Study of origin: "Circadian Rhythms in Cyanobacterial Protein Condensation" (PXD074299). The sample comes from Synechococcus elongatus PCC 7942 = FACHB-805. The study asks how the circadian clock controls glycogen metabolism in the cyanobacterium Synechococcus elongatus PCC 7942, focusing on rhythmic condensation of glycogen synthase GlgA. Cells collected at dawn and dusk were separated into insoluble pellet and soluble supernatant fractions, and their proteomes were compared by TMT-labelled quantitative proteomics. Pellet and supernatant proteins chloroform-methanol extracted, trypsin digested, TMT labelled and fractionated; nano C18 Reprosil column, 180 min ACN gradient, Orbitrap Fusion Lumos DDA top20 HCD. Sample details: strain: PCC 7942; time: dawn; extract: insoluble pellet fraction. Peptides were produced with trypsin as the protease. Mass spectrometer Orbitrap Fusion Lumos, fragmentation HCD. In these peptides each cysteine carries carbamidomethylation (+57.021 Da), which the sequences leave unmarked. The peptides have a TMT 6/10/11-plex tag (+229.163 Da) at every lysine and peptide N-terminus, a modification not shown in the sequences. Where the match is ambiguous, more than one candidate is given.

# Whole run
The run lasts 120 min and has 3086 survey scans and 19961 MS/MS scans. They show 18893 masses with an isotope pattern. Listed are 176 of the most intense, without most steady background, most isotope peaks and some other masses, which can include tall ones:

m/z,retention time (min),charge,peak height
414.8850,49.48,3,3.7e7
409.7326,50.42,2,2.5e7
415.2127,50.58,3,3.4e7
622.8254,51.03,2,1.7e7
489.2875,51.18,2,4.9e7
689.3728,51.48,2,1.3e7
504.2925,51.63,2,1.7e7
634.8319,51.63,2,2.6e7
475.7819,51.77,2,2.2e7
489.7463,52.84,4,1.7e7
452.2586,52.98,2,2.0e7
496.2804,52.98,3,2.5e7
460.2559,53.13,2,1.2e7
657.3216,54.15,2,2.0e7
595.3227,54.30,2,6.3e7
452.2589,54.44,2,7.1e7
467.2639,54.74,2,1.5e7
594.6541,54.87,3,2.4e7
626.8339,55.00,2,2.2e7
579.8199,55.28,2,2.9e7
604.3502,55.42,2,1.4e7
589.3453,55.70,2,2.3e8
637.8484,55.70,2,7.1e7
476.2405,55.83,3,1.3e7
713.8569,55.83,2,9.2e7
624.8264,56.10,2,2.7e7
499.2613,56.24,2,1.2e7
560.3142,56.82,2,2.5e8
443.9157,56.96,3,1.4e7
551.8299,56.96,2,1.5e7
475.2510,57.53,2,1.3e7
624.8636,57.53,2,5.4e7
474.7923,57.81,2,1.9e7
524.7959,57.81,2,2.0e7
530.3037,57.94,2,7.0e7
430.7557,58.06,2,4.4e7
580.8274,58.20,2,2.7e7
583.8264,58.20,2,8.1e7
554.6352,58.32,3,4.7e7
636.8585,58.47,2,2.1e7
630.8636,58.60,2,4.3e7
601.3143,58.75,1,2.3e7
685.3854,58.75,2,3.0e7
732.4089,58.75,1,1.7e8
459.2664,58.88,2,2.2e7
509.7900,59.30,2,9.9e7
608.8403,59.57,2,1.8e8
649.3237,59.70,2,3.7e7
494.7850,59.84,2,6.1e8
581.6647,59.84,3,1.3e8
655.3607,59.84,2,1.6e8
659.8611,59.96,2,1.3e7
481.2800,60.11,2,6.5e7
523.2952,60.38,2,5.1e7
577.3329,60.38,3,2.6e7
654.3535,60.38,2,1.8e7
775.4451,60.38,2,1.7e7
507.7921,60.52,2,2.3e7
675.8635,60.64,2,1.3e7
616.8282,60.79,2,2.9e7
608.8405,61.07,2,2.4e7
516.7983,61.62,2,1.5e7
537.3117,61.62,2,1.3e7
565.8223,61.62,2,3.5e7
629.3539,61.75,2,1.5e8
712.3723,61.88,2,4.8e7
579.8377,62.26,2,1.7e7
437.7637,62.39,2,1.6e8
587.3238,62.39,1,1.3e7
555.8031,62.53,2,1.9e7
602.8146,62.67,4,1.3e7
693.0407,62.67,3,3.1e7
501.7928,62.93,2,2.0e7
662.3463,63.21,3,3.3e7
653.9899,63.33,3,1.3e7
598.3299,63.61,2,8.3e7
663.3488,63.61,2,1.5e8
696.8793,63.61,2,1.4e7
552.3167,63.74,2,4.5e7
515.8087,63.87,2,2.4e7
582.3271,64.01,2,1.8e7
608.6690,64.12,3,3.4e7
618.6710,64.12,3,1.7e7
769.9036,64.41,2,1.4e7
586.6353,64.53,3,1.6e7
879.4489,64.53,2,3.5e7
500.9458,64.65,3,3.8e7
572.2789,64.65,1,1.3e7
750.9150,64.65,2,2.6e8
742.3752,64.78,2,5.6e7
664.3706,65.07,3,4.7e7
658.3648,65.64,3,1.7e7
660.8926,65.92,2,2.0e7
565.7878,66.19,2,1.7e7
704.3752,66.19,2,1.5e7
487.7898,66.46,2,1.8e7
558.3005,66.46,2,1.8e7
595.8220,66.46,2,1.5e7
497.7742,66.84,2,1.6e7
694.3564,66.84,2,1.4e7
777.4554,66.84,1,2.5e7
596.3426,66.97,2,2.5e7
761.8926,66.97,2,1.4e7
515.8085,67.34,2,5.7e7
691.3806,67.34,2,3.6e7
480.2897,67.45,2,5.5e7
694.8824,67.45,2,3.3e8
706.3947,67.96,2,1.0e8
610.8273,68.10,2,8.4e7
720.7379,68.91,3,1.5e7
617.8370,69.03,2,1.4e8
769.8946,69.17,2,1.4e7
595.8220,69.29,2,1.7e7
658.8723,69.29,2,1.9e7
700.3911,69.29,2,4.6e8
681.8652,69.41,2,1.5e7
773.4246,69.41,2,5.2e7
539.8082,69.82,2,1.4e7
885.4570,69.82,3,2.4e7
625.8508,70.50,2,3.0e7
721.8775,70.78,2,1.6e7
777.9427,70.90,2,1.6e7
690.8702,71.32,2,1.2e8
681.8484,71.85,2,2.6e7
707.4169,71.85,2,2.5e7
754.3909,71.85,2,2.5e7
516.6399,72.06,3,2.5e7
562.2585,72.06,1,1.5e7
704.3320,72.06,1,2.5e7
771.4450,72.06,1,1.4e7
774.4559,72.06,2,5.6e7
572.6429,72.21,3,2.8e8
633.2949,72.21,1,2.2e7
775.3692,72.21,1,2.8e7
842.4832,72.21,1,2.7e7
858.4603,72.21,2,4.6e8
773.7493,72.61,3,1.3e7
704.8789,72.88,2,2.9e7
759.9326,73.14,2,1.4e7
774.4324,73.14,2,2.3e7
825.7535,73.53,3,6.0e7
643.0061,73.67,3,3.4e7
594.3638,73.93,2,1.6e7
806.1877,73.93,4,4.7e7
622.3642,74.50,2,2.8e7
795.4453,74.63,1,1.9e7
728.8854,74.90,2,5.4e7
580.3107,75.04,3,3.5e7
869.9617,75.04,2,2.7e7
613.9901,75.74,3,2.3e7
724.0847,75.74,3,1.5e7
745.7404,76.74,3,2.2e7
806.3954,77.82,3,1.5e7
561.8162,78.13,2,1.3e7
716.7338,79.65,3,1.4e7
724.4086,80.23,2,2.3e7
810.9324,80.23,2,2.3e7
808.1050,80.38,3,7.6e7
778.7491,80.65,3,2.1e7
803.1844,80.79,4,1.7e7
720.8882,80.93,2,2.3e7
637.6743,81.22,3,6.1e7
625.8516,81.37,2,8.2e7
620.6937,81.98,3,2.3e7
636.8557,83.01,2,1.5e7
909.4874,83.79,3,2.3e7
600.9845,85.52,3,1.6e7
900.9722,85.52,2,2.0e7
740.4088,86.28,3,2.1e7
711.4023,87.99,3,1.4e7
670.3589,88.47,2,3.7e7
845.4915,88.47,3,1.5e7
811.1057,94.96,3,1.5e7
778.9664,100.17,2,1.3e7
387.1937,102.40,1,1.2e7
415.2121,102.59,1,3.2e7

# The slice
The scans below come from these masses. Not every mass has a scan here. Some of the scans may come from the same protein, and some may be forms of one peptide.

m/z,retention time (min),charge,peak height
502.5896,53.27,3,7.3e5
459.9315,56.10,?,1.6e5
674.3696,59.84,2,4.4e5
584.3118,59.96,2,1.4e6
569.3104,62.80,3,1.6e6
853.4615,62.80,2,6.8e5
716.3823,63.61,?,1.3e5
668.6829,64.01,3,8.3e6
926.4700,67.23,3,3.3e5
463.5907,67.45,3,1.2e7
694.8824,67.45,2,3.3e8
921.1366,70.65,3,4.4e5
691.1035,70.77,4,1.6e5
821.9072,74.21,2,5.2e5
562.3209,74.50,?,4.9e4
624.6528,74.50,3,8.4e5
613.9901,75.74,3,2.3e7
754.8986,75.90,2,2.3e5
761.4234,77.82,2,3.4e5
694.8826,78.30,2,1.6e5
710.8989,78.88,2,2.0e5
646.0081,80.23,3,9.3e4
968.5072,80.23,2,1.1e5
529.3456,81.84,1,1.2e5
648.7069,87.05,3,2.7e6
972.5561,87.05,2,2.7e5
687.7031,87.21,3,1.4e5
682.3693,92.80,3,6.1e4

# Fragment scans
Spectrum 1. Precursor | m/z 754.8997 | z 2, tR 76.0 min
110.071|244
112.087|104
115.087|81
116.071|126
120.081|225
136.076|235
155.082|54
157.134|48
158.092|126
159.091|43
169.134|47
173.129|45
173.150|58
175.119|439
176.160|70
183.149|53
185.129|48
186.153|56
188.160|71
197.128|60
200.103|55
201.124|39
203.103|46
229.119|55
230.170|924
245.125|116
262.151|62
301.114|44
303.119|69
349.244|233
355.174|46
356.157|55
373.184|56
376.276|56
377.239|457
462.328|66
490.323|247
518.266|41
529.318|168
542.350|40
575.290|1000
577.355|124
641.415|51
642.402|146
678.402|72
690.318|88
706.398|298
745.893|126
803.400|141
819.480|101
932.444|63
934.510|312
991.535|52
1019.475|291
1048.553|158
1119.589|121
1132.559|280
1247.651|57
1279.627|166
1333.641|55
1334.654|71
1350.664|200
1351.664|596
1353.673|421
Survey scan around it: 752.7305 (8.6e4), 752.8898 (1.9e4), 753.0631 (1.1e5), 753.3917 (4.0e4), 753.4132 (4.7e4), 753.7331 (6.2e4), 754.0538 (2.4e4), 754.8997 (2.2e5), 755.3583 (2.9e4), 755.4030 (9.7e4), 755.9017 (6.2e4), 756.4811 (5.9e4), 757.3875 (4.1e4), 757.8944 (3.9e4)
Annotated peaks: 175.119 [y(1)] | 262.151 [y(2)] | 518.266 [y(5)] | 575.290 [y(6)] | 690.318 [y(7)] | 803.400 [y(8)] | 932.444 [y(9)] | 1019.475 [y(10)] | 1132.559 [y(11)] | 377.239 [b(1)] | 490.323 [b(2)] | 577.355 [b(3)] | 706.398 [b(4)] | 819.480 [b(5)] | 934.510 [b(6)] | 991.535 [b(7)] | 1048.553 [b(8)] | 1119.589 [b(9)] | 1247.651 [b(10)] | 158.092 [y(1)-NH3] | 245.125 [y(2)-NH3] | 373.184 [y(3)-NH3] | 349.244 [a(1)] | 462.328 [a(2)] | 678.402 [a(4)] | 745.893 [prec-H2O++] | 173.129 [int(LS-CO)] | 200.103 [int(AQ)] | 201.124 [int(LS)] | 229.119 [int(LD)] | 301.114 [int(DGGA)] | 112.087 [imm R-NH3] | 120.081 [imm F] | 230.170 [whole tag]
Match: FLSELDGGAQSR
How sure: very strong, 99%
From: Diaminopimelate epimerase (dapF, Q31LW2)

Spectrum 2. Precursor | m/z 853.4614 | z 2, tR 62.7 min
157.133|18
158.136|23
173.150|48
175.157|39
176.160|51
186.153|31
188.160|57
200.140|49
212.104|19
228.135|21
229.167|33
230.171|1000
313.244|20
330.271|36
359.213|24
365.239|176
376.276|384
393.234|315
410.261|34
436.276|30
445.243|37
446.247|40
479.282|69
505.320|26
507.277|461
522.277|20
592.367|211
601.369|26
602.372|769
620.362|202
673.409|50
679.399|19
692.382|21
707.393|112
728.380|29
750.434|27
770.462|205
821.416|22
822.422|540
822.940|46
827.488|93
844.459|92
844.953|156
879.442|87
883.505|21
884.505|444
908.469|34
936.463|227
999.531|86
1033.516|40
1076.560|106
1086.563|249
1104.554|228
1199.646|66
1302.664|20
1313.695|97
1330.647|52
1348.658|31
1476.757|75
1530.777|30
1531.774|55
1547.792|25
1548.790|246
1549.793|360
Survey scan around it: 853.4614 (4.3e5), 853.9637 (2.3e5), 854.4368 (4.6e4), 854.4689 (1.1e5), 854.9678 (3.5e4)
Annotated peaks: 376.276 [y(1)] | 505.320 [y(2)] | 602.372 [y(3)] | 673.409 [y(4)] | 770.462 [y(5)] | 827.488 [y(6)] | 884.505 [y(7)] | 999.531 [y(8)] | 1086.563 [y(9)] | 1199.646 [y(10)] | 1313.695 [y(11)] | 393.234 [b(1)] | 507.277 [b(2)] | 620.362 [b(3)] | 707.393 [b(4)] | 822.422 [b(5)] | 879.442 [b(6)] | 936.463 [b(7)] | 1033.516 [b(8)] | 1104.554 [b(9)] | 1330.647 [b(11)] | 365.239 [a(1)] | 479.282 [a(2)] | 592.367 [a(3)] | 679.399 [a(4)] | 908.469 [a(7)] | 1076.560 [a(9)] | 1302.664 [a(11)] | 844.459 [prec-H2O++] | 844.953 [prec-NH3++] | 200.140 [int(NI-CO)] | 212.104 [int(GGP)] | 228.135 [int(NI)] | 230.171 [whole tag]
Match: YNISN(+0.98)GGPAPEK
How sure: very strong, 99%
From: phosphoglucomutase (alpha-D-glucose-1,6-bisphosphate-dependent) (Synpcc7942_0156, Q31RY1)

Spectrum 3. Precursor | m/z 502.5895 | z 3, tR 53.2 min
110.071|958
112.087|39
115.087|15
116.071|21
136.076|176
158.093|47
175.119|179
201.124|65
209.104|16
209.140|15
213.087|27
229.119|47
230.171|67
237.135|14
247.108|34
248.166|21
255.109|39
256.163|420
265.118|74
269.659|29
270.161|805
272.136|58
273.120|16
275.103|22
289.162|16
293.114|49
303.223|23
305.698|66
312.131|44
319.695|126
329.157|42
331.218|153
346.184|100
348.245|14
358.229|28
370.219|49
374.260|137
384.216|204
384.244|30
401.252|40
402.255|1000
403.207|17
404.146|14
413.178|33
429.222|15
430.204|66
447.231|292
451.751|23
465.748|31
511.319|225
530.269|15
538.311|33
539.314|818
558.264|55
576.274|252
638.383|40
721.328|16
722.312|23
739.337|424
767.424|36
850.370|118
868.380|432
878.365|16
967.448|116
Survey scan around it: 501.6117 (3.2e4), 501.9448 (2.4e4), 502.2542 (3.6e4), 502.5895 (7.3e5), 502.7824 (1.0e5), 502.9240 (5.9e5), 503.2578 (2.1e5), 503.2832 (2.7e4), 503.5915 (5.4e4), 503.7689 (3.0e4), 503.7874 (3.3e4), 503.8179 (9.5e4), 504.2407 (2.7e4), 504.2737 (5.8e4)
Annotated peaks: 175.119 [y(1)] | 289.162 [y(2)] | 346.184 [y(3)] | 447.231 [y(4)] | 576.274 [y(5)] | 739.337 [y(6)] | 868.380 [y(7)] | 967.448 [y(8)] | 331.218 [b(1)] | 402.255 [b(2)] | 539.314 [b(3)] | 270.161 [b(3)++] | 638.383 [b(4)] | 319.695 [b(4)++] | 767.424 [b(5)] | 384.216 [b(5)++] | 465.748 [b(6)++] | 530.269 [b(7)++] | 158.093 [y(1)-NH3] | 272.136 [y(2)-NH3] | 329.157 [y(3)-NH3] | 429.222 [y(4)-H2O] | 430.204 [y(4)-NH3] | 558.264 [y(5)-H2O] | 721.328 [y(6)-H2O] | 722.312 [y(6)-NH3] | 850.370 [y(7)-H2O] | 384.244 [b(2)-H2O] | 303.223 [a(1)] | 374.260 [a(2)] | 511.319 [a(3)] | 201.124 [int(VE-CO)] | 209.104 [int(AH)] | 209.140 [int(HV-CO)] | 229.119 [int(VE)] | 237.135 [int(HV)] | 255.109 [int(TGN-H2O)] | 265.118 [int(EY-CO)] | 273.120 [int(TGN)] | 275.103 [int(EY-H2O)] | 293.114 [int(EY)] | 110.071 [imm H] | 112.087 [imm R-NH3] | 136.076 [imm Y] | 230.171 [whole tag]
Match: TAHVEYETGNR
How sure: very strong, 99%
From: Elongation factor Tu (tuf, P33171)

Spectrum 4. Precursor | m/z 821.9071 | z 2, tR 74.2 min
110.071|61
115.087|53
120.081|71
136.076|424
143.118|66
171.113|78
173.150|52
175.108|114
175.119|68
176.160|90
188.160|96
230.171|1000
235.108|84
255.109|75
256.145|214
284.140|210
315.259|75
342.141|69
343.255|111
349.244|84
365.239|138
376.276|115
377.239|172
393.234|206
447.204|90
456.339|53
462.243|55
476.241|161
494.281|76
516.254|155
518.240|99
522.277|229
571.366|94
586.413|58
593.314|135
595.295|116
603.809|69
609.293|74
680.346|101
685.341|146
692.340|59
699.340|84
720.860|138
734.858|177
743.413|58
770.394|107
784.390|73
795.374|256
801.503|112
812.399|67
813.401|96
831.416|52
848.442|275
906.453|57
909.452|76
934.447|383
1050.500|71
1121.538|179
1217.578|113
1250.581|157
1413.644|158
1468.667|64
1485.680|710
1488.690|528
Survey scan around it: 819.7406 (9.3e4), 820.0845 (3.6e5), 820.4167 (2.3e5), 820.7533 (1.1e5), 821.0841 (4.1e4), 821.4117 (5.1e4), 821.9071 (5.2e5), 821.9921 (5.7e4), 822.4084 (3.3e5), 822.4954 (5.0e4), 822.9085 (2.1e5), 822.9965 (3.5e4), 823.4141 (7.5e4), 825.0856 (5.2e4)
Annotated peaks: 175.108 [y(2)] | 692.340 [y(6)] | 848.442 [y(7)] | 1050.500 [y(9)] | 1121.538 [y(10)] | 1250.581 [y(11)] | 393.234 [b(1)] | 522.277 [b(2)] | 593.314 [b(3)] | 680.346 [b(4)] | 795.374 [b(5)] | 476.241 [b(6)++] | 699.340 [b(9)++] | 734.858 [b(10)++] | 784.390 [b(11)++] | 831.416 [y(7)-NH3] | 934.447 [b(6)-NH3] | 516.254 [b(7)-NH3++] | 1217.578 [b(8)-NH3] | 609.293 [b(8)-NH3++] | 365.239 [a(1)] | 494.281 [a(2)] | 813.401 [prec-NH3++] | 143.118 [int(AV-CO)] | 171.113 [int(AV)] | 235.108 [int(YA)] | 256.145 [int(PW-CO)] | 284.140 [int(PW)] | 447.204 [int(PWY)] | 518.240 [int(PWYA)] | 136.076 [imm Y] | 230.171 [whole tag]
Match: YEASDRPWYAVG
How sure: very strong, 99%
From: HAD-superfamily subfamily IA (Synpcc7942_2346, Q31KP3)

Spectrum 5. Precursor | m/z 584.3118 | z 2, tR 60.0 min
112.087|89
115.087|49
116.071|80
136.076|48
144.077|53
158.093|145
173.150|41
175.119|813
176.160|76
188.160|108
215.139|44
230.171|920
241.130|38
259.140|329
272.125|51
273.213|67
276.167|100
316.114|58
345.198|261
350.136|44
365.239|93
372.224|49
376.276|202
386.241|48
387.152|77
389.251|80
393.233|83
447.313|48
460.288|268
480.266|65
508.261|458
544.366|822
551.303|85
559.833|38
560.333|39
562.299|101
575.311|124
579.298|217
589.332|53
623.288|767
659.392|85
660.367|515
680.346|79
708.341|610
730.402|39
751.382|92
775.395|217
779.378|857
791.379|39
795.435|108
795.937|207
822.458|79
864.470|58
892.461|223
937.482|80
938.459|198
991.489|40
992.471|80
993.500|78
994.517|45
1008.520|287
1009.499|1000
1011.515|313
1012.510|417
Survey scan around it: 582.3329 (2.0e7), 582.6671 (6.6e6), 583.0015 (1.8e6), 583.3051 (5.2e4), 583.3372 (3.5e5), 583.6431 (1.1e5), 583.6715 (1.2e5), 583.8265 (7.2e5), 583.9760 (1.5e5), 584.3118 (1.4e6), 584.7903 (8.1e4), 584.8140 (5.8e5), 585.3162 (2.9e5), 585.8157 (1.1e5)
Annotated peaks: 175.119 [y(1)] | 276.167 [y(2)] | 389.251 [y(3)] | 460.288 [y(4)] | 589.332 [y(5)] | 660.367 [y(6)] | 775.395 [y(7)] | 393.233 [b(1)] | 508.261 [b(2)] | 579.298 [b(3)] | 708.341 [b(4)] | 779.378 [b(5)] | 892.461 [b(6)] | 158.093 [y(1)-NH3] | 259.140 [y(2)-NH3] | 372.224 [y(3)-NH3] | 365.239 [a(1)] | 480.266 [a(2)] | 551.303 [a(3)] | 680.346 [a(4)] | 751.382 [a(5)] | 864.470 [a(6)] | 575.311 [prec-H2O++] | 215.139 [int(IT)] | 272.125 [int(AEA)] | 316.114 [int(DAE)] | 387.152 [int(DAEA)] | 112.087 [imm R-NH3] | 136.076 [imm Y] | 230.171 [whole tag]
Match: YDAEAITR
How sure: very strong, 99%
From: ABC1 atypical kinase-like domain-containing protein (Synpcc7942_0708, Q31QC9)

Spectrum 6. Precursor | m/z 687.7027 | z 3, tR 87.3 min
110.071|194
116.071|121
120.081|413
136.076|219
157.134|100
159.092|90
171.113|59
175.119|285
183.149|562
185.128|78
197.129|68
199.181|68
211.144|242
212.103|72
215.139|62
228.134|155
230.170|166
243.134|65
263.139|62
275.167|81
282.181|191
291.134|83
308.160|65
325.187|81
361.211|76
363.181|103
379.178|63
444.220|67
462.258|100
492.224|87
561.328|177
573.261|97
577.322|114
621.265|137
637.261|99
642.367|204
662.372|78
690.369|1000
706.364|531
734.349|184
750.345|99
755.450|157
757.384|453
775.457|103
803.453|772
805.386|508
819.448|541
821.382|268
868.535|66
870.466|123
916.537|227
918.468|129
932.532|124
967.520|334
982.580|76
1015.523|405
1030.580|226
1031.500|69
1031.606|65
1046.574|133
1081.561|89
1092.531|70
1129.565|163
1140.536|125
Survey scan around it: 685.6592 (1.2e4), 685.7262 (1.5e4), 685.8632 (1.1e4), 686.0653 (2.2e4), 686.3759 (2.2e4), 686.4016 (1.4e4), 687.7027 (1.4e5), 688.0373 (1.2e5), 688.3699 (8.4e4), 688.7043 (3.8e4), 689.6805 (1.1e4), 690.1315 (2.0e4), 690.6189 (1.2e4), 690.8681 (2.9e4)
Annotated peaks: 175.119 [y(1)] | 363.181 [y(3)] | 492.224 [y(4)] | 621.265 [y(5)] | 734.349 [y(6)] | 805.386 [y(7)] | 918.468 [y(8)] | 1015.523 [y(9)] | 1129.565 [y(10)] | 577.322 [b(3)] | 706.364 [b(4)] | 819.448 [b(5)] | 932.532 [b(6)] | 1046.574 [b(7)] | 642.367 [b(4)-CH4SO] | 755.450 [b(5)-CH4SO] | 868.535 [b(6)-CH4SO] | 982.580 [b(7)-CH4SO] | 282.181 [int(PIA)] | 325.187 [int(INP)] | 230.170 [whole tag]
Match: M(+15.99)TVELINPIAIEQ(+0.98)GMR
How sure: strong, 85%
Alternatives: MTVELINP(+15.99)IAIEQ(+0.98)GMR - very weak, 10%
Same sequence; the site is what is uncertain.
From: Elongation factor Tu (tuf, P33171)

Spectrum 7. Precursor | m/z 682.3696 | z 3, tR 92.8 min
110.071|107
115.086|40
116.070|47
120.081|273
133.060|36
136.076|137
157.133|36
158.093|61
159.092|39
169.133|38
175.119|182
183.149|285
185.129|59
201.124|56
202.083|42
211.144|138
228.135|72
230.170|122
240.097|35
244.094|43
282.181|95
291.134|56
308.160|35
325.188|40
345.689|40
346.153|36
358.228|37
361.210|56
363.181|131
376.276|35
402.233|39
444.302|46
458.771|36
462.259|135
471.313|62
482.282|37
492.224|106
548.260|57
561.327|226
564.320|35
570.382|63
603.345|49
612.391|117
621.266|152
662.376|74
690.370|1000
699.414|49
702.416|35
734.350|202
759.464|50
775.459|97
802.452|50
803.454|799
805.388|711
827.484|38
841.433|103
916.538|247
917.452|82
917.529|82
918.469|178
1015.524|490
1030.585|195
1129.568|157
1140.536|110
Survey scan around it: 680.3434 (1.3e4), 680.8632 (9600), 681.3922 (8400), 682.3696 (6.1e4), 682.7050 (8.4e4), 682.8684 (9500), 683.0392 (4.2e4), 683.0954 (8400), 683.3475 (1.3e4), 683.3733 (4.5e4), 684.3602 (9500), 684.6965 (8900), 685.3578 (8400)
Relative to scan 6, this peptide measures about 16.00 Da lighter. The peaks in common include scan 6's y(3), y(4), y(5), y(6), y(7), y(8), y(9) and y(10). Shifted by that mass: that scan's b(3) to 561.327, b(4) to 690.370, b(5) to 803.454, b(6) to 916.538, b(7) to 1030.585.
Annotated peaks: 175.119 [y(1)] | 363.181 [y(3)] | 492.224 [y(4)] | 621.266 [y(5)] | 734.350 [y(6)] | 805.388 [y(7)] | 918.469 [y(8)] | 1015.524 [y(9)] | 1129.568 [y(10)] | 361.210 [b(1)] | 462.259 [b(2)] | 561.327 [b(3)] | 690.370 [b(4)] | 803.454 [b(5)] | 916.538 [b(6)] | 1030.585 [b(7)] | 158.093 [y(1)-NH3] | 346.153 [y(3)-NH3] | 662.376 [a(4)] | 775.459 [a(5)] | 157.133 [int(IA-CO)] | 183.149 [int(PI-CO)] | 185.129 [int(IA)] | 201.124 [int(TV)] | 211.144 [int(PI)] | 228.135 [int(IN)] | 282.181 [int(PIA)] | 325.188 [int(INP)] | 230.170 [whole tag] | 917.529 [b(6) iso1]
Match: MTVELINPIAIEQ(+0.98)GMR
How sure: very strong, 99%
From: Elongation factor Tu (tuf, P33171)

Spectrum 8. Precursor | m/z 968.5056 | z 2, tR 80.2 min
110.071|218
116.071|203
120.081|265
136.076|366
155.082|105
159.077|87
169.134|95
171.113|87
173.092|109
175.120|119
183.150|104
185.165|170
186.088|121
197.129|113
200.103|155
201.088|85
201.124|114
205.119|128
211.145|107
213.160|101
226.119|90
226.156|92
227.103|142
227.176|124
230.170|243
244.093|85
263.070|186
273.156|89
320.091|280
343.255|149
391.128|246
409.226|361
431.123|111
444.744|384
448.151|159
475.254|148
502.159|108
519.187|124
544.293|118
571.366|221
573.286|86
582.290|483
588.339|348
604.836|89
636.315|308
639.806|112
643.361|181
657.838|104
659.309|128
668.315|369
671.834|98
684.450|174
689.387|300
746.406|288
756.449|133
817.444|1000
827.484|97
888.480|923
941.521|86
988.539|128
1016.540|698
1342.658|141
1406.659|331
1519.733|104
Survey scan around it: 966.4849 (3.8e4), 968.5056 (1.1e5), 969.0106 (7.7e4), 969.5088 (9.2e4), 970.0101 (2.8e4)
Annotated peaks: 205.119 [y(2)] | 475.254 [b(2)] | 588.339 [b(3)] | 689.387 [b(4)] | 746.406 [b(5)] | 817.444 [b(6)] | 888.480 [b(7)] | 1016.540 [b(8)] | 1406.659 [b(12)] | 1519.733 [b(13)] | 1342.658 [b(12)-CH4SO] | 988.539 [a(8)] | 200.103 [int(GAA)] | 244.093 [int(DGA)] | 320.091 [int(M(+15.99)DG)] | 391.128 [int(QM(+15.99)D)] | 448.151 [int(QM(+15.99)DG)] | 230.170 [whole tag]
Match: NMITGAAQM(+15.99)DGAILVVS
How sure: very strong, 99%
From: Elongation factor Tu (tuf, P33171)

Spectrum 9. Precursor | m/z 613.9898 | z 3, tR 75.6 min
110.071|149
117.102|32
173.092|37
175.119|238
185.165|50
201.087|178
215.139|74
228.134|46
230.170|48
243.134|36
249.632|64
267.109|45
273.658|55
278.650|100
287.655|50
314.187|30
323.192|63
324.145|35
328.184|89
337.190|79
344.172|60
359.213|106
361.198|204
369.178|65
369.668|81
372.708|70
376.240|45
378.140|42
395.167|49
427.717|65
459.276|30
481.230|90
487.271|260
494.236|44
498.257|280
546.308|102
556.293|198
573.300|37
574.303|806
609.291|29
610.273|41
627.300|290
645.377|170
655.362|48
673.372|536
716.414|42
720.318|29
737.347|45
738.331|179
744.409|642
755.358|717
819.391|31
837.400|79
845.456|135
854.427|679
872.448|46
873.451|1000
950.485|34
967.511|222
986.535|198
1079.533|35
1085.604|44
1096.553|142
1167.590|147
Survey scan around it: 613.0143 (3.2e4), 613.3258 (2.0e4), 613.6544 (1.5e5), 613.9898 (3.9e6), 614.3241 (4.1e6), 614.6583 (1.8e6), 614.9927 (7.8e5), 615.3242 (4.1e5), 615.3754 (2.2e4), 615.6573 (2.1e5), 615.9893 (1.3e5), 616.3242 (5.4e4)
Annotated peaks: 175.119 [y(1)] | 361.198 [y(2)] | 498.257 [y(3)] | 249.632 [y(3)++] | 627.300 [y(4)] | 755.358 [y(5)] | 854.427 [y(6)] | 427.717 [y(6)++] | 967.511 [y(7)] | 1096.553 [y(8)] | 1167.590 [y(9)] | 359.213 [b(1)] | 487.271 [b(2)] | 574.303 [b(3)] | 673.372 [b(4)] | 744.409 [b(5)] | 873.451 [b(6)] | 986.535 [b(7)] | 1085.604 [b(8)] | 344.172 [y(2)-NH3] | 481.230 [y(3)-NH3] | 609.291 [y(4)-H2O] | 610.273 [y(4)-NH3] | 737.347 [y(5)-H2O] | 738.331 [y(5)-NH3] | 369.178 [y(5)-H2O++] | 369.668 [y(5)-NH3++] | 837.400 [y(6)-NH3] | 950.485 [y(7)-NH3] | 1079.533 [y(8)-NH3] | 556.293 [b(3)-H2O] | 655.362 [b(4)-H2O] | 459.276 [a(2)] | 546.308 [a(3)] | 645.377 [a(4)] | 716.414 [a(5)] | 845.456 [a(6)] | 173.092 [int(AE-CO)] | 201.087 [int(AE)] | 215.139 [int(EI-CO)] | 228.134 [int(VQ)] | 243.134 [int(EI)] | 267.109 [int(EH)] | 324.145 [int(HW)] | 395.167 [int(QEH)] | 494.236 [int(VQEH)] | 110.071 [imm H] | 230.170 [whole tag]
Match: EQSVAEIVQEHWR
How sure: very strong, 99%
From: phosphoglucomutase (alpha-D-glucose-1,6-bisphosphate-dependent) (Synpcc7942_0156, Q31RY1)

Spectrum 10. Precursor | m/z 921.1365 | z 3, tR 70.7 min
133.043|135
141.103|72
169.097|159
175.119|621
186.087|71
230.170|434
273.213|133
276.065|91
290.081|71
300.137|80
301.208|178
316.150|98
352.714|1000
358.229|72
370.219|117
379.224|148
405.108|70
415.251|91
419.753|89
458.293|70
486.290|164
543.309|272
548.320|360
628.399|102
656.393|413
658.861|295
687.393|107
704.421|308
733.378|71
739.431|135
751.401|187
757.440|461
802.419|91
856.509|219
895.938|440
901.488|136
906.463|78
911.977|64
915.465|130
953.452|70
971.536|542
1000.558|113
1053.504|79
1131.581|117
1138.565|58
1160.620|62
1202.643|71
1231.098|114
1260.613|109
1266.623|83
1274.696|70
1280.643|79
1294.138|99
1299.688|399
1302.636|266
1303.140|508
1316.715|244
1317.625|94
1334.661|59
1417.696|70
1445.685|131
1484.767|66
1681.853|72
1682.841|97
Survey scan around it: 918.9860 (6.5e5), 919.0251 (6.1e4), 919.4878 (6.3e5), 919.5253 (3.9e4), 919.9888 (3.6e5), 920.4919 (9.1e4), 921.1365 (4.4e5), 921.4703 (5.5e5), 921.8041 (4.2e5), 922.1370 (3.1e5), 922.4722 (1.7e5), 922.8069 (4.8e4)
Annotated peaks: 175.119 [y(1)] | 548.320 [y(4)] | 704.421 [y(5)] | 352.714 [y(5)++] | 1316.715 [y(11)] | 658.861 [y(11)++] | 751.401 [y(13)++] | 895.938 [y(15)++] | 953.452 [y(16)++] | 1053.504 [y(18)++] | 1138.565 [y(20)++] | 1231.098 [y(23)++] | 301.208 [b(1)] | 358.229 [b(2)] | 415.251 [b(3)] | 486.290 [b(4)] | 543.309 [b(5)] | 656.393 [b(6)] | 757.440 [b(7)] | 856.509 [b(8)] | 971.536 [b(9)] | 1260.613 [b(11)] | 1317.625 [b(12)] | 1445.685 [b(13)] | 1294.138 [b(23)++] | 687.393 [y(5)-NH3] | 802.419 [y(6)-NH3] | 901.488 [y(7)-NH3] | 1000.558 [y(8)-NH3] | 1202.643 [y(10)-NH3] | 1299.688 [y(11)-NH3] | 1484.767 [y(13)-NH3] | 739.431 [b(7)-H2O] | 273.213 [a(1)] | 458.293 [a(4)] | 628.399 [a(6)] | 1417.696 [a(13)] | 915.465 [prec-NH3+++] | 141.103 [int(PA-CO)] | 169.097 [int(PA)] | 186.087 [int(GQ)] | 276.065 [int(DC)] | 290.081 [int(CE)] | 300.137 [int(PAM)] | 316.150 [int(TVD)] | 405.108 [int(DCE)] | 133.043 [imm C(cam)] | 230.170 [whole tag]
Match: AGGAGLTVDCEGQPAMVVDRPYLR
How sure: very strong, 99%
From: Glycine cleavage T-protein-like (Synpcc7942_0954, Q31PN5)

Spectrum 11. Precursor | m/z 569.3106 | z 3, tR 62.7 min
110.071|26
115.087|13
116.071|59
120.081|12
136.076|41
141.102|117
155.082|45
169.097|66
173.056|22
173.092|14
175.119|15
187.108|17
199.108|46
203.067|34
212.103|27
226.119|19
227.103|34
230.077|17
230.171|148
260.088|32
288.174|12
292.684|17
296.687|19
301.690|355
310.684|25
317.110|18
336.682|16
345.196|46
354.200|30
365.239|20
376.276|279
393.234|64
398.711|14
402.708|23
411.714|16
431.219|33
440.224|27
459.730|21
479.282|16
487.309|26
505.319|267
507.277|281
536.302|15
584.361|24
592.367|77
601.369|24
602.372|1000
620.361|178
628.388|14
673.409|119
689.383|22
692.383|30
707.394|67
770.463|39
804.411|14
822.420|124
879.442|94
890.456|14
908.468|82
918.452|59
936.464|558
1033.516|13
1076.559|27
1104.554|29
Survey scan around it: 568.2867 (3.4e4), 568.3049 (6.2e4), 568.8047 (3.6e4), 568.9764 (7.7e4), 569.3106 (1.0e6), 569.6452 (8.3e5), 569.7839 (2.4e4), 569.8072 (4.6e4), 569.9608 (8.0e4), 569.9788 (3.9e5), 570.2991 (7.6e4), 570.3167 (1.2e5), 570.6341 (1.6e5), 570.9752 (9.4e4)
The same neutral mass as scan 2, in a different charge state and at about the same time. Shared peaks include scan 2's b(7), b(8), b(9), y(1), y(2), y(3), y(4) and y(5).
Annotated peaks: 376.276 [y(1)] | 505.319 [y(2)] | 602.372 [y(3)] | 301.690 [y(3)++] | 673.409 [y(4)] | 770.463 [y(5)] | 393.234 [b(1)] | 507.277 [b(2)] | 620.361 [b(3)] | 707.394 [b(4)] | 822.420 [b(5)] | 879.442 [b(6)] | 936.464 [b(7)] | 1033.516 [b(8)] | 1104.554 [b(9)] | 487.309 [y(2)-H2O] | 584.361 [y(3)-H2O] | 292.684 [y(3)-H2O++] | 689.383 [b(4)-H2O] | 804.411 [b(5)-H2O] | 918.452 [b(7)-H2O] | 365.239 [a(1)] | 479.282 [a(2)] | 592.367 [a(3)] | 908.468 [a(7)] | 1076.559 [a(9)] | 141.102 [int(PA-CO)] | 155.082 [int(GP)] | 169.097 [int(PA)] | 173.056 [int(N(+0.98)G)] | 199.108 [int(PE-CO)] | 203.067 [int(SN(+0.98))] | 212.103 [int(GGP)] | 226.119 [int(GPA)] | 227.103 [int(PE)] | 230.077 [int(N(+0.98)GG)] | 260.088 [int(SN(+0.98)G)] | 317.110 [int(SN(+0.98)GG)] | 136.076 [imm Y] | 230.171 [whole tag]
Match: YNISN(+0.98)GGPAPEK
How sure: very strong, 99%
From: phosphoglucomutase (alpha-D-glucose-1,6-bisphosphate-dependent) (Synpcc7942_0156, Q31RY1)

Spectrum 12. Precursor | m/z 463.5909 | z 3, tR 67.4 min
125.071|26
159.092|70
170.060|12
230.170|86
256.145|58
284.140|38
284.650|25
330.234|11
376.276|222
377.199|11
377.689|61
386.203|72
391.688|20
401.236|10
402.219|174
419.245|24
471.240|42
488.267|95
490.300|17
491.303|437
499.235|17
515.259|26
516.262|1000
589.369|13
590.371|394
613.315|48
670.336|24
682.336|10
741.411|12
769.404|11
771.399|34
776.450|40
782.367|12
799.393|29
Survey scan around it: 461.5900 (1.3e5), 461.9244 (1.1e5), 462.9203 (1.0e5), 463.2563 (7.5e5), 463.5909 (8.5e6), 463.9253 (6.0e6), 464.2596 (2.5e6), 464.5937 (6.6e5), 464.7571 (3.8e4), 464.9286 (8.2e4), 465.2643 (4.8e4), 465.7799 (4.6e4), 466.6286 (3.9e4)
Annotated peaks: 376.276 [y(1)] | 491.303 [y(2)] | 590.371 [y(3)] | 776.450 [y(4)] | 402.219 [b(2)] | 516.262 [b(3)] | 613.315 [b(4)] | 799.393 [b(5)] | 499.235 [b(3)-NH3] | 782.367 [b(5)-NH3] | 488.267 [a(3)] | 771.399 [a(5)] | 256.145 [int(PW-CO)] | 284.140 [int(PW)] | 159.092 [imm W] | 230.170 [whole tag]
Match: GDNPWVDK
How sure: very strong, 99%
From: Elongation factor Tu (tuf, P33171)

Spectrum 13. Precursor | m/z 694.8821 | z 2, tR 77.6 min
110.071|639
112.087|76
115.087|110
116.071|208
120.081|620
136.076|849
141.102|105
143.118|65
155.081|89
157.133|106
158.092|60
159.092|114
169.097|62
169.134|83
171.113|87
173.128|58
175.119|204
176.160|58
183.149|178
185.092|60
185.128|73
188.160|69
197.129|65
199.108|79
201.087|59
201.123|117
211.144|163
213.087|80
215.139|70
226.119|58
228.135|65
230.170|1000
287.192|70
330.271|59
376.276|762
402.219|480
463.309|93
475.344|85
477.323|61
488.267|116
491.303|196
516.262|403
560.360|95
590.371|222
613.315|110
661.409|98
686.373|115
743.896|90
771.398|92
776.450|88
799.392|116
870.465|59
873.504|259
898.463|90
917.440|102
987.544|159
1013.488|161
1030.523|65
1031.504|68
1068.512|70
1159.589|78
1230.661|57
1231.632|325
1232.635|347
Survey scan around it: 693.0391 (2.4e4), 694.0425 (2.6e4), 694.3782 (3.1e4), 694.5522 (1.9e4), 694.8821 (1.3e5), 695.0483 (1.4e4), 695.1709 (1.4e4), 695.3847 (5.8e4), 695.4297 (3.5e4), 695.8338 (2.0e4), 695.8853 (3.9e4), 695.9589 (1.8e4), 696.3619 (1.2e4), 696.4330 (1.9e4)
The same neutral mass as scan 12, in a different charge state, but 10 min later. Recurring here: that scan's b(2), b(3), b(4), b(5), y(1), y(2), y(3) and y(4).
Annotated peaks: 376.276 [y(1)] | 491.303 [y(2)] | 590.371 [y(3)] | 776.450 [y(4)] | 873.504 [y(5)] | 987.544 [y(6)] | 287.192 [b(1)] | 402.219 [b(2)] | 516.262 [b(3)] | 613.315 [b(4)] | 799.392 [b(5)] | 898.463 [b(6)] | 1013.488 [b(7)] | 488.267 [a(3)] | 771.398 [a(5)] | 870.465 [a(6)] | 686.373 [prec-NH3++] | 159.092 [imm W] | 230.170 [whole tag]
Match: GDNPWVDK
How sure: very strong, 99%
From: Elongation factor Tu (tuf, P33171)

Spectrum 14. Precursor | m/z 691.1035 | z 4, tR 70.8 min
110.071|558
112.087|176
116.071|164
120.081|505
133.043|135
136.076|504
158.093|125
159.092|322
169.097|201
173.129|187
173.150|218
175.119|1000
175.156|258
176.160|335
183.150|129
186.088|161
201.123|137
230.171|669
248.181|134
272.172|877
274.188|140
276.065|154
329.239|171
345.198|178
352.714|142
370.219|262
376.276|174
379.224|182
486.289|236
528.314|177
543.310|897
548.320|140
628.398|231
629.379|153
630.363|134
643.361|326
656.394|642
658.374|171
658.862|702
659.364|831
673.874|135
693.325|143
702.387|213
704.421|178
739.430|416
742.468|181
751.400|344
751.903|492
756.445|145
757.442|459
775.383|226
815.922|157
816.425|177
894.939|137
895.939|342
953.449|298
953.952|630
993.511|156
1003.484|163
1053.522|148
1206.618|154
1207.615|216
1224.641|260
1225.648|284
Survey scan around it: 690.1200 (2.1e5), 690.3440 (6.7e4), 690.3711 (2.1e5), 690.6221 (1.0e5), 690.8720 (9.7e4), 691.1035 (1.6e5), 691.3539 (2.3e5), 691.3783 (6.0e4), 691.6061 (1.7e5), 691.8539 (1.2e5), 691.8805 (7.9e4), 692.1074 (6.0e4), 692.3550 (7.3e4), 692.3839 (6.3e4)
Same neutral mass as scan 10, at another charge and at about the same time. The peaks in common include scan 10's y(1), y(4), y(5), y(5)++, y(11)++, y(13)++, y(15)++ and y(16)++.
Annotated peaks: 175.119 [y(1)] | 548.320 [y(4)] | 704.421 [y(5)] | 352.714 [y(5)++] | 658.862 [y(11)++] | 751.400 [y(13)++] | 815.922 [y(14)++] | 895.939 [y(15)++] | 953.449 [y(16)++] | 486.289 [b(4)] | 543.310 [b(5)] | 656.394 [b(6)] | 757.442 [b(7)] | 158.093 [y(1)-NH3] | 739.430 [b(7)-H2O] | 628.398 [a(6)] | 186.088 [int(GGA)] | 112.087 [imm R-NH3] | 133.043 [imm C(cam)] | 136.076 [imm Y] | 230.171 [whole tag] | 659.364 [y(11)++ iso1] | 751.903 [y(13)++ iso1] | 816.425 [y(14)++ iso1] | 953.952 [y(16)++ iso1]
Match: AGGAGLTVDCEGQPAMVVDRPYLR
How sure: very strong, 99%
From: Glycine cleavage T-protein-like (Synpcc7942_0954, Q31PN5)

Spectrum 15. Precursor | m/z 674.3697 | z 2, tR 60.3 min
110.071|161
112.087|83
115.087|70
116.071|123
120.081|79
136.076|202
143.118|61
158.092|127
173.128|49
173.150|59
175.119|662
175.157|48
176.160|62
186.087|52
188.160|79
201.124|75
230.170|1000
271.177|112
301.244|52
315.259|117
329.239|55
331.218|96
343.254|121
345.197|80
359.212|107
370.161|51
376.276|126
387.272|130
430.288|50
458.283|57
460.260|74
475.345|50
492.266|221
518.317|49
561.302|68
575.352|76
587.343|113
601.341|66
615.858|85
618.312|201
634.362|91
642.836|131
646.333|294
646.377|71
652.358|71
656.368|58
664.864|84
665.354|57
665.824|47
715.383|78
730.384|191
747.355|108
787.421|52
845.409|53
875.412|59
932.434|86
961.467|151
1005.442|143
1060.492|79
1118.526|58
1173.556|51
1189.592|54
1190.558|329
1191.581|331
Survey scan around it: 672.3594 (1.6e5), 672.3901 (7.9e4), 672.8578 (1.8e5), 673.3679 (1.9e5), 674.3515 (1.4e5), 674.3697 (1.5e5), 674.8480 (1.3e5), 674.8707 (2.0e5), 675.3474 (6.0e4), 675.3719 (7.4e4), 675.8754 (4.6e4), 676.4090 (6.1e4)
Annotated peaks: 175.119 [y(1)] | 387.272 [y(3)] | 331.218 [b(1)] | 460.260 [b(2)] | 961.467 [b(7)] | 158.092 [y(1)-NH3] | 112.087 [imm R-NH3] | 230.170 [whole tag]
Match: TETPTSDLVR
How sure: very strong, 99%
From: RNA polymerase sigma factor SigA3 (sigA3, Q31QG5)
Likely interfering peptide: LCDEQGQLR, 2+, precursor 674.35. Ions: 601.341 [y(5)] | 618.312 [b(3)] | 730.384 [y(6)] | 747.355 [b(4)] | 845.409 [y(7)] | 875.412 [b(5)] | 932.434 [b(6)] | 1005.442 [y(8)] | 1060.492 [b(7)]

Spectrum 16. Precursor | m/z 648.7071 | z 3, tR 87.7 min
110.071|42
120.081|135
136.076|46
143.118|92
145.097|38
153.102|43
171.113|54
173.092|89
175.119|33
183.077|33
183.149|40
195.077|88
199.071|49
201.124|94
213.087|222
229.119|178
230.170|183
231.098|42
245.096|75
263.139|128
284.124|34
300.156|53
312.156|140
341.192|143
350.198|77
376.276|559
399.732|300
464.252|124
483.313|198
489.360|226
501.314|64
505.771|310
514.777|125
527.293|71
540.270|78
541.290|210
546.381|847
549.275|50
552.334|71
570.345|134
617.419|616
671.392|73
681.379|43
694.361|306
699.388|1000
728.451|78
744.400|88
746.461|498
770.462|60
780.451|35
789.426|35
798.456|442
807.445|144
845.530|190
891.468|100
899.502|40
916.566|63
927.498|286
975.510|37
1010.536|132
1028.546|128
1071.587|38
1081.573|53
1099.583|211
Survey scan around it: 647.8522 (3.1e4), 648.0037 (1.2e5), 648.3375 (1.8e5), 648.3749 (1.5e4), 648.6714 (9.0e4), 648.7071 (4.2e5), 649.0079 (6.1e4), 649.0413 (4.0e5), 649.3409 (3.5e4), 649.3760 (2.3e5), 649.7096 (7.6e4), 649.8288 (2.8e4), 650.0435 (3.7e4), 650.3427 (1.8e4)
Annotated peaks: 376.276 [y(1)] | 489.360 [y(2)] | 546.381 [y(3)] | 617.419 [y(4)] | 746.461 [y(5)] | 845.530 [y(6)] | 916.566 [y(7)] | 483.313 [b(3)] | 570.345 [b(4)] | 699.388 [b(5)] | 798.456 [b(6)] | 927.498 [b(7)] | 1028.546 [b(8)] | 1099.583 [b(9)] | 728.451 [y(5)-H2O] | 552.334 [b(4)-H2O] | 681.379 [b(5)-H2O] | 780.451 [b(6)-H2O] | 1010.536 [b(8)-H2O] | 1081.573 [b(9)-H2O] | 671.392 [a(5)] | 770.462 [a(6)] | 899.502 [a(7)] | 1071.587 [a(9)] | 143.118 [int(AV-CO)] | 145.097 [int(TA-CO)] | 171.113 [int(AV)] | 173.092 [int(TA)] | 201.124 [int(EV-CO)] | 213.087 [int(ET-H2O)] | 229.119 [int(EV)] | 231.098 [int(ET)] | 300.156 [int(AVE)] | 230.170 [whole tag]
Match: GPVSEVETAVEAGLK
How sure: very strong, 99%
From: Carboxysome shell protein CcmK3 (ccmK3, Q31RK3)
Likely interfering peptide: TTFDLPM(+15.99)FGADLVGGR, 3+, precursor 648.00. Ions: 175.119 [y(1)] | 501.314 [y(5)] | 694.361 [b(4)] | 744.400 [y(8)] | 807.445 [b(5)] | 891.468 [y(9)]

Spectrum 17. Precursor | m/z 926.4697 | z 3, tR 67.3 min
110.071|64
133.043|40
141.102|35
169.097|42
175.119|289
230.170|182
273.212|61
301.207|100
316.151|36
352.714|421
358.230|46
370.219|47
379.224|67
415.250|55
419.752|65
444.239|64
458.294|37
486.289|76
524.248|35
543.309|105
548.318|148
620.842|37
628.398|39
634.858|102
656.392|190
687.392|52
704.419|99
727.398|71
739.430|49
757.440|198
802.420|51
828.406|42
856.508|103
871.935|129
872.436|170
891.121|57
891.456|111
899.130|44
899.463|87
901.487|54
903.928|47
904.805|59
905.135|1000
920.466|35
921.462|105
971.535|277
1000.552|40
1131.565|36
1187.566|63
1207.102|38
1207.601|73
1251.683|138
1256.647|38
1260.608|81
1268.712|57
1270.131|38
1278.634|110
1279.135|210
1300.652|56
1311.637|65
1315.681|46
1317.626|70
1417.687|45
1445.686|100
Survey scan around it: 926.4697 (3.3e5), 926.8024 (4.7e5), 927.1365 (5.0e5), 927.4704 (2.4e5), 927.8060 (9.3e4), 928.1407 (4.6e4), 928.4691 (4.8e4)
Compared with scan 10, this peptide measures about 16.00 Da heavier. Shared peaks include scan 10's b(9), b(11), b(12), b(13), y(1), y(4), y(5) and y(5)++. Shifted by that mass, divided by the ion's charge: scan 10's y(15)++ to 903.928.
Annotated peaks: 175.119 [y(1)] | 548.318 [y(4)] | 704.419 [y(5)] | 352.714 [y(5)++] | 903.928 [y(15)++] | 301.207 [b(1)] | 358.230 [b(2)] | 415.250 [b(3)] | 486.289 [b(4)] | 543.309 [b(5)] | 656.392 [b(6)] | 757.440 [b(7)] | 856.508 [b(8)] | 971.535 [b(9)] | 1131.565 [b(10)] | 1260.608 [b(11)] | 1317.626 [b(12)] | 1445.686 [b(13)] | 687.392 [y(5)-NH3] | 802.420 [y(6)-NH3] | 901.487 [y(7)-NH3] | 1000.552 [y(8)-NH3] | 1268.712 [y(11)-CH4SO] | 1315.681 [y(11)-NH3] | 871.935 [y(15)-CH4SO++] | 739.430 [b(7)-H2O] | 273.212 [a(1)] | 458.294 [a(4)] | 628.398 [a(6)] | 1417.687 [a(13)] | 905.135 [prec-CH4SO+++] | 920.466 [prec-H2O+++] | 141.102 [int(PA-CO)] | 169.097 [int(PA)] | 316.151 [int(TVD)] | 133.043 [imm C(cam)] | 230.170 [whole tag] | 872.436 [y(15)-CH4SO++ iso1]
Match: AGGAGLTVDCEGQPAM(+15.99)VVDRPYLR
How sure: very strong, 99%
From: Glycine cleavage T-protein-like (Synpcc7942_0954, Q31PN5)

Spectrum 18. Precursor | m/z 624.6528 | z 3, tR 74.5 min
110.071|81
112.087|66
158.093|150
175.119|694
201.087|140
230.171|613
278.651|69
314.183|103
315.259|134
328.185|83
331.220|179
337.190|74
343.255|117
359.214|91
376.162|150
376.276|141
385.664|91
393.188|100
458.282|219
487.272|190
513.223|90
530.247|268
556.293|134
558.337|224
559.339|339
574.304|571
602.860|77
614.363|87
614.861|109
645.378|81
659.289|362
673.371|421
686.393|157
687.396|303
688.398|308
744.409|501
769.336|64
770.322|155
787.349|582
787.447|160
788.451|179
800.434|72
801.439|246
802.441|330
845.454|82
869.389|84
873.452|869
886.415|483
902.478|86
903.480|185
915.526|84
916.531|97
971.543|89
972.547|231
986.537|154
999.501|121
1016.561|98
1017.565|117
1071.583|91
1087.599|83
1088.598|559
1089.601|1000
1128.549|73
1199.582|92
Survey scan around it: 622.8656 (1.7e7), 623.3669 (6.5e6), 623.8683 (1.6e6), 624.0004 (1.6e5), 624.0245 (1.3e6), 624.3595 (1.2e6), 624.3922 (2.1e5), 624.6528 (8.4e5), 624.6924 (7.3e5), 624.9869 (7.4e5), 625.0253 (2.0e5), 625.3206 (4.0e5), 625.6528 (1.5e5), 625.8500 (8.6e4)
Compared with scan 9, the neutral mass is about 31.99 Da heavier. The peaks in common include that scan's b(1), b(2), b(3), b(4), b(5), b(6), b(7) and y(1). Shifted by that mass: that scan's y(2) to 393.188, y(3) to 530.247, y(4) to 659.289, y(5) to 787.349, y(6) to 886.415.
Annotated peaks: 175.119 [y(1)] | 393.188 [y(2)] | 530.247 [y(3)] | 659.289 [y(4)] | 787.349 [y(5)] | 886.415 [y(6)] | 999.501 [y(7)] | 1128.549 [y(8)] | 1199.582 [y(9)] | 359.214 [b(1)] | 487.272 [b(2)] | 574.304 [b(3)] | 673.371 [b(4)] | 744.409 [b(5)] | 873.452 [b(6)] | 986.537 [b(7)] | 158.093 [y(1)-NH3] | 376.162 [y(2)-NH3] | 513.223 [y(3)-NH3] | 769.336 [y(5)-H2O] | 770.322 [y(5)-NH3] | 385.664 [y(5)-NH3++] | 869.389 [y(6)-NH3] | 556.293 [b(3)-H2O] | 331.220 [a(1)] | 645.378 [a(4)] | 845.454 [a(6)] | 201.087 [int(AE)] | 110.071 [imm H] | 112.087 [imm R-NH3] | 230.171 [whole tag]
Match: EQSVAEIVQEHW(+31.99)R
How sure: strong, 90%
From: phosphoglucomutase (alpha-D-glucose-1,6-bisphosphate-dependent) (Synpcc7942_0156, Q31RY1)

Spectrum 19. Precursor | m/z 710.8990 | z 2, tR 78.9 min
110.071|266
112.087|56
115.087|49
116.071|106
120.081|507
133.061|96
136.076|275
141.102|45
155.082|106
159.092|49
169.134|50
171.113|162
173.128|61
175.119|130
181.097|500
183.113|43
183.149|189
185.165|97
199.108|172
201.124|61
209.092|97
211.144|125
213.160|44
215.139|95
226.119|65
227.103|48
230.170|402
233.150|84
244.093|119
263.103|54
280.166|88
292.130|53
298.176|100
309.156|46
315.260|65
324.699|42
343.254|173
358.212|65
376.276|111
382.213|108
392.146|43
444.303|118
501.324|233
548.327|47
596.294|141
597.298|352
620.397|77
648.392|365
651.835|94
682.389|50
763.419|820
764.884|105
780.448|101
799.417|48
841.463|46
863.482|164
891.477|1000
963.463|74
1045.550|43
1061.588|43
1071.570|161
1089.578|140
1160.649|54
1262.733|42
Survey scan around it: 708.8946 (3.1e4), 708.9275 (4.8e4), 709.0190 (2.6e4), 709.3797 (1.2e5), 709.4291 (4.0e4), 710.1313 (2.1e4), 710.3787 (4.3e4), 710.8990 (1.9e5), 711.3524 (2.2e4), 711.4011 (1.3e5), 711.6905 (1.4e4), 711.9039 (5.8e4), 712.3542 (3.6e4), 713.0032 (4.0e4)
Annotated peaks: 233.150 [y(2)] | 343.254 [b(1)] | 444.303 [b(2)] | 501.324 [b(3)] | 648.392 [b(4)] | 763.419 [b(5)] | 891.477 [b(6)] | 1089.578 [b(8)] | 215.139 [y(2)-H2O] | 1071.570 [b(8)-H2O] | 315.260 [a(1)] | 620.397 [a(4)] | 863.482 [a(6)] | 1061.588 [a(8)] | 171.113 [int(PT-CO)] | 173.128 [int(TV-CO)] | 181.097 [int(PT-H2O)] | 183.113 [int(TV-H2O)] | 185.165 [int(VI-CO)] | 199.108 [int(PT)] | 201.124 [int(TV)] | 213.160 [int(VI)] | 226.119 [int(QP)] | 244.093 [int(DQ)] | 263.103 [int(FD)] | 280.166 [int(PTV-H2O)] | 298.176 [int(PTV)] | 120.081 [imm F] | 230.170 [whole tag]
Match: LTGFDQPTVIT
How sure: very strong, 99%
From: phosphoglucomutase (alpha-D-glucose-1,6-bisphosphate-dependent) (Synpcc7942_0156, Q31RY1)

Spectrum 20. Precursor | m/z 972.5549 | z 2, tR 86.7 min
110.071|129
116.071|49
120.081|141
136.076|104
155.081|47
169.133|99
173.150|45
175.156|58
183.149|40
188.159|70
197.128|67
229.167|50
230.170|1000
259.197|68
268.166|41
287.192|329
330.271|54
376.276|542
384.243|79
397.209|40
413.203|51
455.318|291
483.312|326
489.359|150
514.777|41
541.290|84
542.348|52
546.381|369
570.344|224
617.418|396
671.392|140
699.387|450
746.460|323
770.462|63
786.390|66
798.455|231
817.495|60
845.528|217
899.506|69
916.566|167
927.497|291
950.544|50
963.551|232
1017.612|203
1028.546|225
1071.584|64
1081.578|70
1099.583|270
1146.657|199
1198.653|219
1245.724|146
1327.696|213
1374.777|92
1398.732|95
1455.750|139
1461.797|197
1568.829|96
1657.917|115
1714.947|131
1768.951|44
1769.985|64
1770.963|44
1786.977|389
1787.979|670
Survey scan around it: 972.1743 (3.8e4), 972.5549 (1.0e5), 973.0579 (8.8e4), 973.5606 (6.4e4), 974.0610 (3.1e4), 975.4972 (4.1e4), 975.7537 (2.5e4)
The same neutral mass as scan 16, at another charge. The peaks in common include that scan's b(9), y(1), y(2), y(3), y(4), y(5), y(6) and y(7).
Annotated peaks: 376.276 [y(1)] | 489.359 [y(2)] | 546.381 [y(3)] | 617.418 [y(4)] | 746.460 [y(5)] | 845.528 [y(6)] | 916.566 [y(7)] | 1017.612 [y(8)] | 1146.657 [y(9)] | 1245.724 [y(10)] | 1374.777 [y(11)] | 1461.797 [y(12)] | 1657.917 [y(14)] | 287.192 [b(1)] | 384.243 [b(2)] | 483.312 [b(3)] | 570.344 [b(4)] | 699.387 [b(5)] | 798.455 [b(6)] | 927.497 [b(7)] | 1028.546 [b(8)] | 1099.583 [b(9)] | 1198.653 [b(10)] | 1327.696 [b(11)] | 1398.732 [b(12)] | 1455.750 [b(13)] | 1568.829 [b(14)] | 1081.578 [b(9)-H2O] | 259.197 [a(1)] | 455.318 [a(3)] | 542.348 [a(4)] | 671.392 [a(5)] | 770.462 [a(6)] | 899.506 [a(7)] | 1071.584 [a(9)] | 963.551 [prec-H2O++] | 169.133 [int(PV-CO)] | 197.128 [int(PV)] | 413.203 [int(PVSE)] | 230.170 [whole tag]
Match: GPVSEVETAVEAGLK
How sure: very strong, 99%
From: Carboxysome shell protein CcmK3 (ccmK3, Q31RK3)

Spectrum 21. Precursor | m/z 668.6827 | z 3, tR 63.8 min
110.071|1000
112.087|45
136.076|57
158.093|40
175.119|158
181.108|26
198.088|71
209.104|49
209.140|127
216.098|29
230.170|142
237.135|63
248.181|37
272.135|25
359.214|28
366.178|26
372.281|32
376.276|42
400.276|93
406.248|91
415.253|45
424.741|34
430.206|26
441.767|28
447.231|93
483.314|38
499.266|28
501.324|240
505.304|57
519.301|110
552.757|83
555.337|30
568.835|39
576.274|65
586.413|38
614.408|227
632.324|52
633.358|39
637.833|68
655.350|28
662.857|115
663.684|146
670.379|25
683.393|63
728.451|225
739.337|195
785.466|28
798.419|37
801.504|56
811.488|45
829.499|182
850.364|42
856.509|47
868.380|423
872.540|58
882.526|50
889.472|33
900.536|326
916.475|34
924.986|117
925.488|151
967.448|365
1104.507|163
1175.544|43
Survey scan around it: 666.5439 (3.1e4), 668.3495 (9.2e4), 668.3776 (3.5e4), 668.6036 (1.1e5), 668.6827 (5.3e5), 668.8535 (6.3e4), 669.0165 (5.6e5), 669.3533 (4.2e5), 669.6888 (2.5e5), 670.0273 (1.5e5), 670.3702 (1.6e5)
Against scan 3, the neutral mass is about 498.28 Da heavier. The peaks in common include scan 3's y(1), y(4), y(5), y(6), y(7) and y(8). Moved by the same mass, divided by the ion's charge: that scan's b(1) to 829.499 (b(6) here), b(2) to 900.536 (b(7) here), b(3)++ to 519.301 (b(8)++ here), b(4)++ to 568.835 (b(9)++ here), b(5)++ to 633.358 (b(10)++ here).
Annotated peaks: 175.119 [y(1)] | 447.231 [y(4)] | 576.274 [y(5)] | 739.337 [y(6)] | 868.380 [y(7)] | 967.448 [y(8)] | 1104.507 [y(9)] | 552.757 [y(9)++] | 1175.544 [y(10)] | 400.276 [b(2)] | 501.324 [b(3)] | 614.408 [b(4)] | 728.451 [b(5)] | 829.499 [b(6)] | 900.536 [b(7)] | 519.301 [b(8)++] | 568.835 [b(9)++] | 633.358 [b(10)++] | 158.093 [y(1)-NH3] | 272.135 [y(2)-NH3] | 430.206 [y(4)-NH3] | 850.364 [y(7)-H2O] | 483.314 [b(3)-H2O] | 811.488 [b(6)-H2O] | 882.526 [b(7)-H2O] | 372.281 [a(2)] | 586.413 [a(4)] | 801.504 [a(6)] | 872.540 [a(7)] | 181.108 [int(AH-CO)] | 198.088 [int(NT-H2O)] | 209.104 [int(AH)] | 209.140 [int(HV-CO)] | 216.098 [int(NT)] | 237.135 [int(HV)] | 366.178 [int(HVE)] | 110.071 [imm H] | 112.087 [imm R-NH3] | 136.076 [imm Y] | 230.170 [whole tag]
Match: GITINTAHVEYETGNR
How sure: very strong, 99%
From: Elongation factor Tu (tuf, P33171)

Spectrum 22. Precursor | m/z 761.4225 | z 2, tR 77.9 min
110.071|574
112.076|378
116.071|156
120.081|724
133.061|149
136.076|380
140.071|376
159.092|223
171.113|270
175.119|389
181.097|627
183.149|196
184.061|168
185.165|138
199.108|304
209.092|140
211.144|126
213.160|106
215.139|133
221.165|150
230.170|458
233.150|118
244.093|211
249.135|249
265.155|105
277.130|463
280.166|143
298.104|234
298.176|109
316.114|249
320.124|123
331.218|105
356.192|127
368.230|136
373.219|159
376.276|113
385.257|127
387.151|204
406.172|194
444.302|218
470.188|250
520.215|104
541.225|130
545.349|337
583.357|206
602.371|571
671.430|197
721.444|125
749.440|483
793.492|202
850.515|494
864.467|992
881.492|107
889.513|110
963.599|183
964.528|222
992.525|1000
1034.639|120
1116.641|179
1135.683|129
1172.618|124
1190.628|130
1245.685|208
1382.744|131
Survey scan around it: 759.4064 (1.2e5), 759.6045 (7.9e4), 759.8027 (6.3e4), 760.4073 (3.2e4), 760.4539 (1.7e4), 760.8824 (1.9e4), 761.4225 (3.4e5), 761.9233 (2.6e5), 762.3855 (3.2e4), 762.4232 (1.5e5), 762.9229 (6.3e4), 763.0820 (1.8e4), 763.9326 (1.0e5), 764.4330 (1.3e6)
Compared with scan 19, the neutral mass is about 101.05 Da heavier. Shared peaks include that scan's y(2). Shifted by that mass: scan 19's b(1) to 444.302 (b(2) here), b(2) to 545.349 (b(3) here), b(3) to 602.371 (b(4) here), b(4) to 749.440 (b(5) here), b(5) to 864.467 (b(6) here).
Annotated peaks: 233.150 [y(2)] | 331.218 [b(1)] | 444.302 [b(2)] | 545.349 [b(3)] | 602.371 [b(4)] | 749.440 [b(5)] | 864.467 [b(6)] | 992.525 [b(7)] | 1190.628 [b(9)] | 215.139 [y(2)-H2O] | 1172.618 [b(9)-H2O] | 721.444 [a(5)] | 964.528 [a(7)] | 280.166 [int(PTV-H2O)] | 298.176 [int(PTV)] | 320.124 [int(GFD)] | 120.081 [imm F] | 230.170 [whole tag]
Match: TLTGFDQPTVIT
How sure: very strong, 99%
From: phosphoglucomutase (alpha-D-glucose-1,6-bisphosphate-dependent) (Synpcc7942_0156, Q31RY1)

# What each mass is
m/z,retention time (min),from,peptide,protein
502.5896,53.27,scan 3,TAHVEYETGNR,tuf
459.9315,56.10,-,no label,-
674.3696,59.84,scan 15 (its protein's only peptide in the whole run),TETPTSDLVR,sigA3 (rests on one peptide)
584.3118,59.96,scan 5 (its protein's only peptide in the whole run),YDAEAITR,ABC1 atypical kinase-like domain-containing protein (Q31QC9) (rests on one peptide)
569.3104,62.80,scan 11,YNISN(+0.98)GGPAPEK,"phosphoglucomutase (alpha-D-glucose-1,6-bisphosphate-dependent) (Q31RY1)"
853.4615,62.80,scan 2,YNISN(+0.98)GGPAPEK,"phosphoglucomutase (alpha-D-glucose-1,6-bisphosphate-dependent) (Q31RY1)"
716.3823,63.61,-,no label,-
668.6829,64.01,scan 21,GITINTAHVEYETGNR,tuf
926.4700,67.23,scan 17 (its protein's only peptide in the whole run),AGGAGLTVDCEGQPAM(+15.99)VVDRPYLR,Glycine cleavage T-protein-like (Q31PN5) (rests on one peptide)
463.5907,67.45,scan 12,GDNPWVDK,tuf
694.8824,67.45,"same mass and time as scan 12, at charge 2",GDNPWVDK,tuf
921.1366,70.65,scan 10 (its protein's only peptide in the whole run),AGGAGLTVDCEGQPAMVVDRPYLR,Glycine cleavage T-protein-like (Q31PN5) (rests on one peptide)
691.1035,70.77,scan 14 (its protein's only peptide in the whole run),AGGAGLTVDCEGQPAMVVDRPYLR,Glycine cleavage T-protein-like (Q31PN5) (rests on one peptide)
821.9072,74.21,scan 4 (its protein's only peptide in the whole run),YEASDRPWYAVG,HAD-superfamily subfamily IA (Q31KP3) (rests on one peptide)
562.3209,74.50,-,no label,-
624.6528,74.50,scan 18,EQSVAEIVQEHW(+31.99)R,"phosphoglucomutase (alpha-D-glucose-1,6-bisphosphate-dependent) (Q31RY1)"
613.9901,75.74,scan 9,EQSVAEIVQEHWR,"phosphoglucomutase (alpha-D-glucose-1,6-bisphosphate-dependent) (Q31RY1)"
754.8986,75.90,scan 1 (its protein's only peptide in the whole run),FLSELDGGAQSR,dapF (rests on one peptide)
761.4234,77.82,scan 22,TLTGFDQPTVIT,"phosphoglucomutase (alpha-D-glucose-1,6-bisphosphate-dependent) (Q31RY1)"
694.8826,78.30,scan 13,GDNPWVDK,tuf
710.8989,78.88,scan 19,LTGFDQPTVIT,"phosphoglucomutase (alpha-D-glucose-1,6-bisphosphate-dependent) (Q31RY1)"
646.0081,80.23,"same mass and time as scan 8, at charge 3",NMITGAAQM(+15.99)DGAILVVS,tuf
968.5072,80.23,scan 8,NMITGAAQM(+15.99)DGAILVVS,tuf
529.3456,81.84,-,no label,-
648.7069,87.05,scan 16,GPVSEVETAVEAGLK,ccmK3
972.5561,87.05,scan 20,GPVSEVETAVEAGLK,ccmK3
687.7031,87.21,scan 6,M(+15.99)TVELINPIAIEQ(+0.98)GMR (site uncertain),tuf
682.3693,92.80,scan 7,MTVELINPIAIEQ(+0.98)GMR,tuf

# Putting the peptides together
- Scans 2, 9, 11, 18, 19 and 22: 4 peptides of phosphoglucomutase (alpha-D-glucose-1,6-bisphosphate-dependent) (Synpcc7942_0156, Q31RY1). These scans cover residues 127-138, 393-405 and 532-543 of its 543 residues.
- Scans 3, 6, 7, 8, 12, 13 and 21: 5 peptides of Elongation factor Tu (tuf, P33171). These scans cover residues 60-75, 91-107, 191-198 and 374-389 of its 409 residues.